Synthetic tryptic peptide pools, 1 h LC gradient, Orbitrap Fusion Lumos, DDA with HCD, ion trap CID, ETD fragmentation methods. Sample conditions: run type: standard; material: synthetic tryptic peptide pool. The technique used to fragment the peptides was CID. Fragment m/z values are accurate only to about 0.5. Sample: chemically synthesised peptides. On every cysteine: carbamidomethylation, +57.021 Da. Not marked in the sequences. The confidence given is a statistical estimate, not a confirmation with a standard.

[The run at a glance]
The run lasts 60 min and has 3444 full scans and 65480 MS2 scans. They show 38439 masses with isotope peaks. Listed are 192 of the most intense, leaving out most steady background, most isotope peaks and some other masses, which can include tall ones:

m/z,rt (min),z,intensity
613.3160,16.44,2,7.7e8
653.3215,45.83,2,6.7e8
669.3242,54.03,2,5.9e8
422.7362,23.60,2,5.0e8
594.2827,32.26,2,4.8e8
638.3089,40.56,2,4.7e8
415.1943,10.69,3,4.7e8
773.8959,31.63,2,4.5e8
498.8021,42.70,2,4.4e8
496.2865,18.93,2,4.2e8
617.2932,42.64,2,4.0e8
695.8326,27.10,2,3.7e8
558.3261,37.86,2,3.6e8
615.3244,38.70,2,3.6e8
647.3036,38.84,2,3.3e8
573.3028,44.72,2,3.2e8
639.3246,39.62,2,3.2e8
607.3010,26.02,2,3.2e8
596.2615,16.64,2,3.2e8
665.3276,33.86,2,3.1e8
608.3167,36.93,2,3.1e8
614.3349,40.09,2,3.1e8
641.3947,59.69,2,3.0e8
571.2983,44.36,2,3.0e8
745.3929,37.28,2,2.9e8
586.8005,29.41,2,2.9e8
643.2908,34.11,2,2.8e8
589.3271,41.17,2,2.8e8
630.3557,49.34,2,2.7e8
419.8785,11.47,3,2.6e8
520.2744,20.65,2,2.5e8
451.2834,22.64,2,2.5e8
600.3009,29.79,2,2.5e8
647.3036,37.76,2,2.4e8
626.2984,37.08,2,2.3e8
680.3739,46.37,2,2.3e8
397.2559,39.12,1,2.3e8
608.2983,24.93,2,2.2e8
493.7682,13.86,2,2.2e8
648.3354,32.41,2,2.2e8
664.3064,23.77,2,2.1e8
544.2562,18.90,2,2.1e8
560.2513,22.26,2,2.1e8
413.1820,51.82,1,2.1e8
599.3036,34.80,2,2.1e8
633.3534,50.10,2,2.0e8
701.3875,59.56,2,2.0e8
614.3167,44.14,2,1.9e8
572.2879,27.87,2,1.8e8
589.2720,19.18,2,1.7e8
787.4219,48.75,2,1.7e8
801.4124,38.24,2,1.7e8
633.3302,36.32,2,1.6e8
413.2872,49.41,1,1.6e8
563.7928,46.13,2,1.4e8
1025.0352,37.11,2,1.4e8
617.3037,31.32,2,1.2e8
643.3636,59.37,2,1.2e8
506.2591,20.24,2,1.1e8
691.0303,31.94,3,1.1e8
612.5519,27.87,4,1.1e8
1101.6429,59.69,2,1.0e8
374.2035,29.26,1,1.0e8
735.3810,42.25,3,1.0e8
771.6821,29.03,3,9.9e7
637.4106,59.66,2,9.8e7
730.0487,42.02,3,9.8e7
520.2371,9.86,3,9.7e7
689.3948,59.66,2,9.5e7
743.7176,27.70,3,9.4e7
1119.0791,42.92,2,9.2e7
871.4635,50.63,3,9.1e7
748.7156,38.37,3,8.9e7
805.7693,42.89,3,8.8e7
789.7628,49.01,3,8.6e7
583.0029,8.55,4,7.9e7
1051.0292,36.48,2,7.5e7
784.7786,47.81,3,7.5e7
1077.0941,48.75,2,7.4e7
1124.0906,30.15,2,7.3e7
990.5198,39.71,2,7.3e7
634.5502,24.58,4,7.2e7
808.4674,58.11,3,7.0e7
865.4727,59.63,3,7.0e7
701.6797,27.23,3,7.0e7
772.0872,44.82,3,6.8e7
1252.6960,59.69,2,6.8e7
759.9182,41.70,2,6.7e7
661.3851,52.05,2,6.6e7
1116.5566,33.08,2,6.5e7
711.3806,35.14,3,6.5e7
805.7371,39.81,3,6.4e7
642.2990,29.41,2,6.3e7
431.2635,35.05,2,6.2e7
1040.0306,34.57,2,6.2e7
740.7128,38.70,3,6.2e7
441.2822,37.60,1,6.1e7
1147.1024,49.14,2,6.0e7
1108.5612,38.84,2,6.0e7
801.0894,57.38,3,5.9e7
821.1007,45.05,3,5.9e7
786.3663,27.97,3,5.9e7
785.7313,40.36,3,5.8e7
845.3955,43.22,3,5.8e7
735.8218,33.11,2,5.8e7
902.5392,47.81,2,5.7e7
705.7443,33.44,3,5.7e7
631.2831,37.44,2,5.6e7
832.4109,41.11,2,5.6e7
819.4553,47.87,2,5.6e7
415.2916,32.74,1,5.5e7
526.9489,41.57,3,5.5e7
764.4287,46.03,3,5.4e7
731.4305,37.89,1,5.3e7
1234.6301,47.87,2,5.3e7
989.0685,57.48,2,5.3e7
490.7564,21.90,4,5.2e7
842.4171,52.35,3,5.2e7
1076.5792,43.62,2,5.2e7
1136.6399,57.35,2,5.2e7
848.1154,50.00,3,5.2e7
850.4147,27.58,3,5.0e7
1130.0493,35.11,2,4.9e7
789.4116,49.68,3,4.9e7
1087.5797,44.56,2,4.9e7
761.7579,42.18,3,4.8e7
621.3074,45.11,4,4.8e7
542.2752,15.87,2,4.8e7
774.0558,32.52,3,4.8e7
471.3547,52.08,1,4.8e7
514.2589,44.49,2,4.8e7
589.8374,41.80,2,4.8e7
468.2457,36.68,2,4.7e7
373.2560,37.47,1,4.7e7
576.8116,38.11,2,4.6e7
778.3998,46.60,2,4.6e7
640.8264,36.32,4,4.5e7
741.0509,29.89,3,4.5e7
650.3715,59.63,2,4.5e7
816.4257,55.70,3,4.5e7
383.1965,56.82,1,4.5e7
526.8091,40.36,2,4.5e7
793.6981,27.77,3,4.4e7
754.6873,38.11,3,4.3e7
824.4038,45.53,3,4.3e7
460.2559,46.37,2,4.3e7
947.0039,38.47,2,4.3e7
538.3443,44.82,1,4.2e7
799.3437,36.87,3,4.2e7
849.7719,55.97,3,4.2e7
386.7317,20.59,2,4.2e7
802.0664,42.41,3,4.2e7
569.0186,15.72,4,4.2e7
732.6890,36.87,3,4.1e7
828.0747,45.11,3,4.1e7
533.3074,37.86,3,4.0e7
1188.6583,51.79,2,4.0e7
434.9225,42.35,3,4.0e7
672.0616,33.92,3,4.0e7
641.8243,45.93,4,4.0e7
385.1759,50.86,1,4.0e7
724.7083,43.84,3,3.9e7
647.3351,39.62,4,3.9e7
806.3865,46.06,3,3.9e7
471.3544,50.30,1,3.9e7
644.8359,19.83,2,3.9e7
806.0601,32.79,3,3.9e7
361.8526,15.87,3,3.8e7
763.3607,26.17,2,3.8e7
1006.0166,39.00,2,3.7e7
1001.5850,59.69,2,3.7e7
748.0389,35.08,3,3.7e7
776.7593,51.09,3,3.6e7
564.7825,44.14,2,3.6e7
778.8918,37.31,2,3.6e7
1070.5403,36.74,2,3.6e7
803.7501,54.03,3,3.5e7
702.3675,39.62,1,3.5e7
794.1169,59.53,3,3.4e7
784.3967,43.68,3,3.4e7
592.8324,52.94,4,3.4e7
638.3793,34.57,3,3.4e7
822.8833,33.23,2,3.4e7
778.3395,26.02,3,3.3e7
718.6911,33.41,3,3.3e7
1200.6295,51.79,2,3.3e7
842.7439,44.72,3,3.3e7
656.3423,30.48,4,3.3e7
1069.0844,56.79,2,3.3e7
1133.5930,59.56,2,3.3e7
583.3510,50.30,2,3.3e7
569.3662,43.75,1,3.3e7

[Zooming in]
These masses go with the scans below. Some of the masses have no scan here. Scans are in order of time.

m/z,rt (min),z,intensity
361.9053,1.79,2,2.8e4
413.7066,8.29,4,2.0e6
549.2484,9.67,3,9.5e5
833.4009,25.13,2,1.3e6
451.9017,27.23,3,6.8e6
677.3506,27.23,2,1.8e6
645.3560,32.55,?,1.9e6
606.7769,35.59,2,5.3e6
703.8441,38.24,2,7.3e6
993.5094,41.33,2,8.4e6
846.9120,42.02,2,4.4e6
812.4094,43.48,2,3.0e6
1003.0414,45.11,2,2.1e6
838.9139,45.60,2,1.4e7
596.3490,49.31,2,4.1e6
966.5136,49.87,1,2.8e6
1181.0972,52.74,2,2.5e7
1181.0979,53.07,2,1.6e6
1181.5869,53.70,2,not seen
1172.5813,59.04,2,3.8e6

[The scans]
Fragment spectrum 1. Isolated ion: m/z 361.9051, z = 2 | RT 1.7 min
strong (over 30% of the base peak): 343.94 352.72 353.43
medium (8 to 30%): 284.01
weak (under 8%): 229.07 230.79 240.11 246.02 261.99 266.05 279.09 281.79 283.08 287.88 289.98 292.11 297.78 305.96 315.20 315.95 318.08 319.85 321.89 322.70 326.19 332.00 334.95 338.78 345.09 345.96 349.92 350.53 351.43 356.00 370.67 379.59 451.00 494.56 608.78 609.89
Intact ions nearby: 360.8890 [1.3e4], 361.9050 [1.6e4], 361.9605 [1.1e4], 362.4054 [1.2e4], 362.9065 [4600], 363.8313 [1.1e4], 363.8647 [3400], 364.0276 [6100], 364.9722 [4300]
Labelled peaks: nothing assigned
Match: unassigned

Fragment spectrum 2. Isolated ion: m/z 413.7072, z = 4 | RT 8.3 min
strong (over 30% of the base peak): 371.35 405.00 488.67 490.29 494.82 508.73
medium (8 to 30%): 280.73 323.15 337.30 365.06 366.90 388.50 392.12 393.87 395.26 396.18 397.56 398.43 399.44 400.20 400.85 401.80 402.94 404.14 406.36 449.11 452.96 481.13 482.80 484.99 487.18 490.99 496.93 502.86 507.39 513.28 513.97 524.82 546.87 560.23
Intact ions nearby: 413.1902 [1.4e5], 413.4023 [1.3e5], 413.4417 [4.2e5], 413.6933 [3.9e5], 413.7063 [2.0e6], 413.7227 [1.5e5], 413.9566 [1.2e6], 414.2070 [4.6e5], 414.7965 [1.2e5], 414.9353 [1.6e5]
Labelled peaks:
| m/z | ion |
|---|---|
| 490.29 | y9++ |
| 494.82 | y13+++ |
| 546.87 | y10++ |
| 560.23 | b5 |
Match: GLHDHLGQSTGHHQK
P(correct): 90%
Not ruled out: n/a

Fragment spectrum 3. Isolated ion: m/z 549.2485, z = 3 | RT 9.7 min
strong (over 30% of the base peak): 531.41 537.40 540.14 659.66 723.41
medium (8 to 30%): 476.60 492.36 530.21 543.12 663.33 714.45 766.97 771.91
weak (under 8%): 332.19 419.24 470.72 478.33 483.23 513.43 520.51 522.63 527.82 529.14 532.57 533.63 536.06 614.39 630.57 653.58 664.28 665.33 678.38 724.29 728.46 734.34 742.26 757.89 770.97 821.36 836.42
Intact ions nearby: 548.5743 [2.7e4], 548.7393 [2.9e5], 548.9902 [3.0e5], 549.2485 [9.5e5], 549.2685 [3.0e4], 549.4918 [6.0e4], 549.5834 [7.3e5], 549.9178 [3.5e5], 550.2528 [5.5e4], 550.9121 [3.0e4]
Labelled peaks:
| m/z | ion |
|---|---|
| 419.24 | y4 |
| 492.36 | b9++ |
| 530.21 | y5-H2O |
| 540.14 | y10++ |
| 614.39 | b11++ |
| 663.33 | y6 |
| 664.28 | y6 iso1 |
| 714.45 | y13-H2O++ |
| 723.41 | y13++ |
| 734.34 | y7 |
| 766.97 | y14++ |
| 770.97 | b14++ |
| 821.36 | y8 |
Match: LSTQHEESADEQKGS
P(correct): 99%
Not ruled out: n/a

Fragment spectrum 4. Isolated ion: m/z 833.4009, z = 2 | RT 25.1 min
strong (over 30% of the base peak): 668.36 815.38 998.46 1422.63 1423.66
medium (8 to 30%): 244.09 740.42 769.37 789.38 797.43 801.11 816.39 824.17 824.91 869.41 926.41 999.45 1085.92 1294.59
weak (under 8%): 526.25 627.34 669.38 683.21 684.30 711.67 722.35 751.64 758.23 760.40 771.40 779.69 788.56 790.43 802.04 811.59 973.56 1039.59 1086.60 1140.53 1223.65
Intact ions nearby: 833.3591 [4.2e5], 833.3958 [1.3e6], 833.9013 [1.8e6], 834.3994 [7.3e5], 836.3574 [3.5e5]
Labelled peaks:
| m/z | ion |
|---|---|
| 244.09 | y2 |
| 526.25 | b5 |
| 627.34 | b6 |
| 668.36 | y6 |
| 669.38 | y6 iso1 |
| 722.35 | b7-H2O |
| 740.42 | b7 |
| 760.40 | b14++ |
| 797.43 | y7 |
| 824.17 | precursor-H2O++ |
| 869.41 | b8 |
| 926.41 | y8 |
| 998.46 | b9 |
| 999.45 | b9 iso1 |
| 1039.59 | y9 |
| 1140.53 | y10 |
| 1223.65 | b11 |
| 1294.59 | b12 |
| 1422.63 | b13 |
| 1423.66 | b13 iso1 |
Match: MSHAVTIEEPQAQPQ
P(correct): 99%
Not ruled out: n/a

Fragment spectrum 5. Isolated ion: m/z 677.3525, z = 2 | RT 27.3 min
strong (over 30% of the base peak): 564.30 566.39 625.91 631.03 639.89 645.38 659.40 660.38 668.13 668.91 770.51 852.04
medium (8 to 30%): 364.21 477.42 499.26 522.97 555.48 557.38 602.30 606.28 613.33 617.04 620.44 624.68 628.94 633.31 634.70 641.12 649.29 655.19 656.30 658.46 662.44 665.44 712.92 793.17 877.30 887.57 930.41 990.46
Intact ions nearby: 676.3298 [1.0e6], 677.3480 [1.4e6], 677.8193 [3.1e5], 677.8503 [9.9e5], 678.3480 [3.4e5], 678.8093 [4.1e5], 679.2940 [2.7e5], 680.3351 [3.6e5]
Labelled peaks:
| m/z | ion |
|---|---|
| 364.21 | b3 |
| 477.42 | b4 |
| 522.97 | b9++ |
| 564.30 | y10++ |
| 566.39 | b10++ |
| 639.89 | b11++ |
| 662.44 | y6 |
| 668.13 | precursor-H2O++ |
| 877.30 | y8 |
| 930.41 | b8 |
| 990.46 | y9 |
Match: IIHINTTHNSFG
P(correct): 99%
Not ruled out: n/a

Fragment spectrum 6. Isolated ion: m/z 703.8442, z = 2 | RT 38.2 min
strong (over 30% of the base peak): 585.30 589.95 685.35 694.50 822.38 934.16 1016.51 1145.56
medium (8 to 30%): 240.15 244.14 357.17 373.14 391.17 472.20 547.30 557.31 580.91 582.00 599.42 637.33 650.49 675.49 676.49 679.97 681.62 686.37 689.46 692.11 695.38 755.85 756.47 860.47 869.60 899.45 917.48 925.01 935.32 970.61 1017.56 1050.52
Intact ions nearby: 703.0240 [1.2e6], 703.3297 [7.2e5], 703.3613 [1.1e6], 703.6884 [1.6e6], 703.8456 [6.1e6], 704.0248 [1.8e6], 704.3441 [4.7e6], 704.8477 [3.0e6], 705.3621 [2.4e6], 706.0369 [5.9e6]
Labelled peaks:
| m/z | ion |
|---|---|
| 244.14 | y2-H2O |
| 357.17 | b3 |
| 373.14 | y3-H2O |
| 391.17 | y3 |
| 472.20 | b4 |
| 547.30 | y5 |
| 557.31 | a5 |
| 580.91 | y10-H2O++ |
| 585.30 | b5 |
| 589.95 | y10++ |
| 637.33 | b11++ or y11-H2O++ |
| 822.38 | y7 |
| 860.47 | b7 |
| 899.45 | b8-H2O |
| 917.48 | b8 |
| 1016.51 | b9 |
| 1017.56 | b9 iso1 |
| 1050.52 | y9 |
| 1145.56 | b10 |
Match: DIQDLKFGVEQD
P(correct): 99%
Not ruled out: n/a

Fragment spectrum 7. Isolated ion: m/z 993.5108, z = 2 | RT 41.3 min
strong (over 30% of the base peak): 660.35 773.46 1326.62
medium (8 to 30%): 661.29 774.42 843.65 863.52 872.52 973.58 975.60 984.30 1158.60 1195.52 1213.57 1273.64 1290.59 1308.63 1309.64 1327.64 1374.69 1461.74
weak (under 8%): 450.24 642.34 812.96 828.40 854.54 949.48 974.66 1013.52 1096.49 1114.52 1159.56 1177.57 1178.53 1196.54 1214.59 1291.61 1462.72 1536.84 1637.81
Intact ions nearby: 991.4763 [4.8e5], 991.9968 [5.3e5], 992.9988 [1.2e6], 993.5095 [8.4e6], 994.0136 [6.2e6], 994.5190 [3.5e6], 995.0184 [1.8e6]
Labelled peaks:
| m/z | ion |
|---|---|
| 450.24 | y4 |
| 642.34 | y6-H2O |
| 660.35 | y6 |
| 661.29 | y6 iso1 |
| 773.46 | y7 |
| 774.42 | y7 iso1 |
| 812.96 | y15++ |
| 828.40 | b7 |
| 854.54 | y8-H2O |
| 863.52 | y16++ |
| 872.52 | y8 |
| 973.58 | y9 |
| 974.66 | y9 iso1 |
| 984.30 | precursor-H2O++ |
| 1013.52 | b9 |
| 1096.49 | b10-H2O |
| 1114.52 | b10 |
| 1158.60 | y11 |
| 1159.56 | y11 iso1 |
| 1195.52 | b11-H2O |
| 1213.57 | b11 |
| 1214.59 | b11 iso1 |
| 1273.64 | y12 |
| 1308.63 | b12-H2O |
| 1326.62 | b12 |
| 1327.64 | b12 iso1 |
| 1374.69 | y13 |
| 1461.74 | y14 |
| 1462.72 | y14 iso1 |
| 1536.84 | b14 |
| 1637.81 | b15 |
Match: FITYSTDGQTVLPLTSDK
P(correct): 99%
Not ruled out: n/a

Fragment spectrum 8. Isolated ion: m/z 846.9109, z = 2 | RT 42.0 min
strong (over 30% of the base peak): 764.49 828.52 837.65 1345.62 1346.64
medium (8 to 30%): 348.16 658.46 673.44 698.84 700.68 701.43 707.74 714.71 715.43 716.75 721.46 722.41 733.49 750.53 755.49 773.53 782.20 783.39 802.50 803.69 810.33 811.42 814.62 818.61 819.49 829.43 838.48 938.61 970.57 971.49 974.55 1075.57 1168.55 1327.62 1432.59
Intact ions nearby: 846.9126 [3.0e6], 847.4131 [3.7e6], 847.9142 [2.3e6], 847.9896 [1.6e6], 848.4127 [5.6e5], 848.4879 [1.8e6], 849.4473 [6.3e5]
Labelled peaks:
| m/z | ion |
|---|---|
| 348.16 | y3 or a3 |
| 673.44 | b11++ |
| 701.43 | b6-H2O |
| 764.49 | b13-H2O++ |
| 773.53 | b13++ or y13-H2O++ |
| 811.42 | y7 |
| 837.65 | precursor-H2O++ |
| 974.55 | y8 |
| 1075.57 | y9 |
| 1327.62 | b11-H2O |
| 1345.62 | b11 |
| 1346.64 | b11 iso1 |
| 1432.59 | b12 |
Match: EVM[Oxidation]LETYNHLVSLE
P(correct): 99%
Not ruled out: n/a

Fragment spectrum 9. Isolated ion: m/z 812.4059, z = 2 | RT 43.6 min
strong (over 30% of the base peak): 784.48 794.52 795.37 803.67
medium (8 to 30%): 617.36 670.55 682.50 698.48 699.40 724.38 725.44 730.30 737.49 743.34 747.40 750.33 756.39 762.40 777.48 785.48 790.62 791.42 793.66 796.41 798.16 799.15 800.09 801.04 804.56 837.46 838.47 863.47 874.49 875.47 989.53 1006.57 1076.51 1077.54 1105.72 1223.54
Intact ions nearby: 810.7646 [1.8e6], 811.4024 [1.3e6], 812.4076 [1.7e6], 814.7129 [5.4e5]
Labelled peaks:
| m/z | ion |
|---|---|
| 617.36 | y5 or b6-H2O |
| 698.48 | y13++ |
| 730.30 | y6 |
| 750.33 | b7 |
| 803.67 | precursor-H2O++ |
| 874.49 | y8 |
| 989.53 | y9 |
| 1076.51 | y10 |
| 1077.54 | y10 iso1 |
| 1223.54 | y11 |
Match: LDATFSDGSLGQWVK
P(correct): 99%
Not ruled out: n/a

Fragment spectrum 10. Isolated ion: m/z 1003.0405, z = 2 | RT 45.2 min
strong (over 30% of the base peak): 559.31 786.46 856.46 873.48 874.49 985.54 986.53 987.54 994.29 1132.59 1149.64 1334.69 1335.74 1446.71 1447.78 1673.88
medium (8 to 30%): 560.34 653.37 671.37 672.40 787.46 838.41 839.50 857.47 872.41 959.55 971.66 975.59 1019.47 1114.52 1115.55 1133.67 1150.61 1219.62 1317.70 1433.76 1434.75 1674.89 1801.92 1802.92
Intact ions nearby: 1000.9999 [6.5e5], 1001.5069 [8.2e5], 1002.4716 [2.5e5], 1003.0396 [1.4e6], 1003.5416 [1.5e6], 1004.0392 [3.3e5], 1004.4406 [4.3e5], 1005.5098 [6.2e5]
Labelled peaks:
| m/z | ion |
|---|---|
| 559.31 | y5 |
| 560.34 | y5 iso1 |
| 653.37 | b6-H2O |
| 671.37 | b6 |
| 672.40 | y6 |
| 786.46 | y7 |
| 787.46 | y7 iso1 |
| 838.41 | b8-H2O |
| 839.50 | b8-NH3 |
| 856.46 | b8 |
| 857.47 | b8 iso1 |
| 873.48 | y8 |
| 874.49 | y8 iso1 |
| 986.53 | y9 |
| 987.54 | y9 iso1 |
| 994.29 | precursor-H2O++ |
| 1019.47 | b9 |
| 1114.52 | b10-H2O |
| 1132.59 | b10 |
| 1133.67 | b10 iso1 |
| 1149.64 | y10 |
| 1150.61 | y10 iso1 |
| 1219.62 | b11 |
| 1317.70 | y12-NH3 |
| 1334.69 | y12 |
| 1335.74 | y12 iso1 |
| 1433.76 | y13 |
| 1434.75 | y13 iso1 |
| 1446.71 | b13 |
| 1447.78 | b13 iso1 |
| 1673.88 | b15 |
| 1674.89 | b15 iso1 |
| 1801.92 | b16 |
| 1802.92 | b16 iso1 |
Match: IVEETVGQYLSNINLQGK
P(correct): 90%
Not ruled out: n/a

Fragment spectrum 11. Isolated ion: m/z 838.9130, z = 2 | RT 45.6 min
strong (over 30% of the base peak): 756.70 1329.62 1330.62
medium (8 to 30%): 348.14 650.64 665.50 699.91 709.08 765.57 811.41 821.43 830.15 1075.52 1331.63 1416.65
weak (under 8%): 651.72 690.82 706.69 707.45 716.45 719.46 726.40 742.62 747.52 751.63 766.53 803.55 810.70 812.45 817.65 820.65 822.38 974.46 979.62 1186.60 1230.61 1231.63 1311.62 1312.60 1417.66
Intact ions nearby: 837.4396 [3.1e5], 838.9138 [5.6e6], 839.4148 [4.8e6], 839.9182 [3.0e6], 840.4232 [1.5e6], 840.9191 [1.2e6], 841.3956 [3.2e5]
Against scan 8, the neutral mass is about 16.00 Da lighter. Recurring here: that scan's y7, y8 and y9. Moved by the same mass, divided by the ion's charge: scan 8's b11 to 1329.62, b11++ to 665.50, b12 to 1416.65.
Labelled peaks:
| m/z | ion |
|---|---|
| 348.14 | y3 |
| 665.50 | b11++ |
| 699.91 | b12-H2O++ |
| 709.08 | b12++ |
| 765.57 | b13++ or y13-H2O++ |
| 811.41 | y7 |
| 812.45 | y7 iso1 |
| 830.15 | precursor-H2O++ |
| 974.46 | y8 |
| 1075.52 | y9 |
| 1186.60 | y10-H2O |
| 1230.61 | b10 |
| 1231.63 | b10 iso1 |
| 1311.62 | b11-H2O |
| 1312.60 | b11-NH3 |
| 1329.62 | b11 |
| 1330.62 | b11 iso1 |
| 1416.65 | b12 |
| 1417.66 | b12 iso1 |
Match: EVMLETYNHLVSLE
P(correct): 99%
Not ruled out: n/a

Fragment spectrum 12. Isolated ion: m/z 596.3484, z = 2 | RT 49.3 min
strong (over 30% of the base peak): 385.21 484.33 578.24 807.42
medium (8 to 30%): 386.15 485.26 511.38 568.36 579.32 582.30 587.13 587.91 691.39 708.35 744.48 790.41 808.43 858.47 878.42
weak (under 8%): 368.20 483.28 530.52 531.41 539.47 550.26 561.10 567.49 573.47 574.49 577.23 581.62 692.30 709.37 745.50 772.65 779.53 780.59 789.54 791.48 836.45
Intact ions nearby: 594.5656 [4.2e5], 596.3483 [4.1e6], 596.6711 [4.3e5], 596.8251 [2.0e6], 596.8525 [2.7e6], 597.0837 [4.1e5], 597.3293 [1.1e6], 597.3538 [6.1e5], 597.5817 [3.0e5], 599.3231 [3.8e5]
Labelled peaks:
| m/z | ion |
|---|---|
| 368.20 | y3-NH3 |
| 385.21 | y3 |
| 386.15 | y3 iso1 |
| 484.33 | y4 |
| 485.26 | y4 iso1 |
| 511.38 | y8++ |
| 577.23 | b5-H2O |
| 578.24 | b5-NH3 |
| 579.32 | b5-NH3 iso1 |
| 587.13 | precursor-H2O++ |
| 691.39 | b6-NH3 |
| 692.30 | b6-NH3 iso1 |
| 708.35 | b6 |
| 709.37 | b6 iso1 |
| 744.48 | y6 |
| 745.50 | y6 iso1 |
| 789.54 | b7-H2O |
| 790.41 | b7-NH3 |
| 791.48 | b7-NH3 iso1 |
| 807.42 | b7 |
| 808.43 | b7 iso1 |
| 858.47 | y7 |
Match: GLYNFIVPLR
P(correct): 99%
Not ruled out: n/a

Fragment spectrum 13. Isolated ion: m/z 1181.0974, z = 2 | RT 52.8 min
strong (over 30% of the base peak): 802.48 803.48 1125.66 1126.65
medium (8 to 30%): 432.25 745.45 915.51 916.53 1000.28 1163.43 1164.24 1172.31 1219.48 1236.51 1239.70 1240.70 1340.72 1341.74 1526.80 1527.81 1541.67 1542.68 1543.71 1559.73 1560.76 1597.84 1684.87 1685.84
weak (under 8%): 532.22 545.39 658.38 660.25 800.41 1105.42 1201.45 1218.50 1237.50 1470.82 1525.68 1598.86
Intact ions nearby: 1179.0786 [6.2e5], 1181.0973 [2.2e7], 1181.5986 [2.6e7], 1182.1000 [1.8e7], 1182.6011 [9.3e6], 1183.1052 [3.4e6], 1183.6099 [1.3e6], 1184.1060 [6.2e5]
Labelled peaks:
| m/z | ion |
|---|---|
| 432.25 | y3 |
| 532.22 | b4-NH3 |
| 545.39 | y4 |
| 658.38 | y5 |
| 660.25 | b5-NH3 |
| 745.45 | y6 |
| 802.48 | y7 |
| 803.48 | y7 iso1 |
| 915.51 | y8 |
| 916.53 | y8 iso1 |
| 1000.28 | y18++ |
| 1105.42 | b10-NH3 |
| 1125.66 | y10 |
| 1126.65 | y10 iso1 |
| 1172.31 | precursor-H2O++ |
| 1218.50 | b11-H2O |
| 1219.48 | b11-NH3 |
| 1236.51 | b11 |
| 1237.50 | b11 iso1 |
| 1239.70 | y11 |
| 1240.70 | y11 iso1 |
| 1340.72 | y12 |
| 1341.74 | y12 iso1 |
| 1526.80 | y14 |
| 1527.81 | y14 iso1 |
| 1541.67 | b14-H2O |
| 1542.68 | b14-NH3 |
| 1543.71 | b14-NH3 iso1 |
| 1559.73 | b14 |
| 1560.76 | b14 iso1 |
| 1597.84 | y15 |
| 1684.87 | y16 |
| 1685.84 | y16 iso1 |
Match: QSFWQSAGETNPLIGSLIQER
P(correct): 99%
Not ruled out: n/a

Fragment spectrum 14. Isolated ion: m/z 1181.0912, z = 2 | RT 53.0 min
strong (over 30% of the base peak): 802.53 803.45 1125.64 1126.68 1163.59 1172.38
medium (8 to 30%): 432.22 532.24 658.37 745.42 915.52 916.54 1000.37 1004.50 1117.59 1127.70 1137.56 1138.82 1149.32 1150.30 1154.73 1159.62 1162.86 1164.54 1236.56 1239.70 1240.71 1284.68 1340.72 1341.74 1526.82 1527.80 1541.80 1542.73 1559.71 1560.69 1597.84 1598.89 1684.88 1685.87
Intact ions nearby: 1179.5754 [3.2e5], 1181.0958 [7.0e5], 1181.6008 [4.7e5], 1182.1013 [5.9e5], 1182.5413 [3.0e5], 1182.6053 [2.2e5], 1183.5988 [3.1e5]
The same precursor as scan 13 and at about the same time. The peaks in common include scan 13's y7, y8, y10, y11, y12, y14, y15 and y16.
Labelled peaks:
| m/z | ion |
|---|---|
| 432.22 | y3 |
| 532.24 | b4-NH3 |
| 658.37 | y5 |
| 745.42 | y6 |
| 802.53 | y7 |
| 803.45 | y7 iso1 |
| 915.52 | y8 |
| 916.54 | y8 iso1 |
| 1004.50 | b9-NH3 |
| 1125.64 | y10 |
| 1126.68 | y10 iso1 |
| 1172.38 | precursor-H2O++ |
| 1236.56 | b11 |
| 1239.70 | y11 |
| 1240.71 | y11 iso1 |
| 1340.72 | y12 |
| 1341.74 | y12 iso1 |
| 1526.82 | y14 |
| 1527.80 | y14 iso1 |
| 1541.80 | b14-H2O |
| 1542.73 | b14-NH3 |
| 1559.71 | b14 |
| 1560.69 | b14 iso1 |
| 1597.84 | y15 |
| 1598.89 | y15 iso1 |
| 1684.88 | y16 |
| 1685.87 | y16 iso1 |
Match: QSFWQSAGETNPLIGSLIQER
P(correct): 99%
Not ruled out: n/a

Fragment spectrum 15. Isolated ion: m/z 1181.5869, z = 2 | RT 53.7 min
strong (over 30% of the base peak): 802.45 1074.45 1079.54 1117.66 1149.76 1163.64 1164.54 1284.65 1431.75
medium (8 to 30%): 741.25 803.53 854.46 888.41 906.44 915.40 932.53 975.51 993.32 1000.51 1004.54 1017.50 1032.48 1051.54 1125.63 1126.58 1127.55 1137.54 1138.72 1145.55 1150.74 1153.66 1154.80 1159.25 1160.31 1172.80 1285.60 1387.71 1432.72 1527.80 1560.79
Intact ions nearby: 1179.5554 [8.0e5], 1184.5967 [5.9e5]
Relative to scan 13, this peptide measures about 0.98 Da heavier. Shared peaks include scan 13's y7, y8, y10 and y18++.
Labelled peaks:
| m/z | ion |
|---|---|
| 802.45 | y7 |
| 803.53 | y7 iso1 |
| 915.40 | y8 |
| 993.32 | a9 |
| 1000.51 | y18++ |
| 1004.54 | b9-NH3 |
| 1074.45 | y19++ |
| 1117.66 | y20++ |
| 1125.63 | y10 |
| 1172.80 | precursor-H2O++ |
| 1527.80 | y14 |
| 1560.79 | b14 |
Match: QSFWQSAGETN[Deamidated]PLIGSLIQER
P(correct): 85%
Not ruled out: n/a

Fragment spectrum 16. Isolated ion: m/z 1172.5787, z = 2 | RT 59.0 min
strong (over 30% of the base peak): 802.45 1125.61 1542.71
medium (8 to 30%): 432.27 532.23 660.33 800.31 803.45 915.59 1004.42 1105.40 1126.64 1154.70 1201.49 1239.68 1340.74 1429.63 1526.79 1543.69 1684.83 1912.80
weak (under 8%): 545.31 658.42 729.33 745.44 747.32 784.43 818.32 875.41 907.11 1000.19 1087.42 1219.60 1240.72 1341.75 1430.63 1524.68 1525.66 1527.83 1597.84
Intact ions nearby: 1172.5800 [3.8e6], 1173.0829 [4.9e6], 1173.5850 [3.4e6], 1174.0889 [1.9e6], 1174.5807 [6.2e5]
Relative to scan 14, the neutral mass is about 17.03 Da lighter. Shared peaks include that scan's y7, y8, y10, y11, y12, y14, y15 and y16. Moved by the same mass: that scan's b11 to 1219.60, b14 to 1542.71.
Labelled peaks:
| m/z | ion |
|---|---|
| 432.27 | y3 |
| 532.23 | b4 |
| 545.31 | y4 |
| 658.42 | y5 |
| 660.33 | b5 |
| 729.33 | b6-H2O |
| 745.44 | y6 |
| 747.32 | b6 |
| 784.43 | y7-H2O |
| 800.31 | b7-H2O |
| 802.45 | y7 |
| 803.45 | y7 iso1 |
| 818.32 | b7 |
| 875.41 | b8 |
| 907.11 | y17++ |
| 915.59 | y8 |
| 1000.19 | y18++ |
| 1004.42 | b9 |
| 1087.42 | b10-H2O |
| 1105.40 | b10 |
| 1125.61 | y10 |
| 1126.64 | y10 iso1 |
| 1201.49 | b11-H2O |
| 1219.60 | b11 |
| 1239.68 | y11 |
| 1240.72 | y11 iso1 |
| 1340.74 | y12 |
| 1341.75 | y12 iso1 |
| 1429.63 | b13 |
| 1430.63 | b13 iso1 |
| 1524.68 | b14-H2O |
| 1526.79 | y14 |
| 1527.83 | y14 iso1 |
| 1542.71 | b14 |
| 1543.69 | b14 iso1 |
| 1597.84 | y15 |
| 1684.83 | y16 |
| 1912.80 | b18 |
Match: [Gln->pyro-Glu]-QSFWQSAGETNPLIGSLIQER
P(correct): 99%
Not ruled out: n/a

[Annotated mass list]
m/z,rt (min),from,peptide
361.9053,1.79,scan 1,not assigned
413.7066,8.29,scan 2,GLHDHLGQSTGHHQK
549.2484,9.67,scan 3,LSTQHEESADEQKGS
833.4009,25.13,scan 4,MSHAVTIEEPQAQPQ
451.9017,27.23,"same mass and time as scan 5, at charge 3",IIHINTTHNSFG
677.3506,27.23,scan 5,IIHINTTHNSFG
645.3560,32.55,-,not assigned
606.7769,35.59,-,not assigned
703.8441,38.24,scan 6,DIQDLKFGVEQD
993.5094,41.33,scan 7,FITYSTDGQTVLPLTSDK
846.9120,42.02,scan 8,EVM[Oxidation]LETYNHLVSLE
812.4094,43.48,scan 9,LDATFSDGSLGQWVK
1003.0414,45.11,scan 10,IVEETVGQYLSNINLQGK
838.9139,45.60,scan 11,EVMLETYNHLVSLE
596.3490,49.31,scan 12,GLYNFIVPLR
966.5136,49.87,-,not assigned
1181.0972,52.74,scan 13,QSFWQSAGETNPLIGSLIQER
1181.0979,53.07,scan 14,QSFWQSAGETNPLIGSLIQER
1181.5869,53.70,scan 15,QSFWQSAGETN[Deamidated]PLIGSLIQER
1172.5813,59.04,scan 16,[Gln->pyro-Glu]-QSFWQSAGETNPLIGSLIQER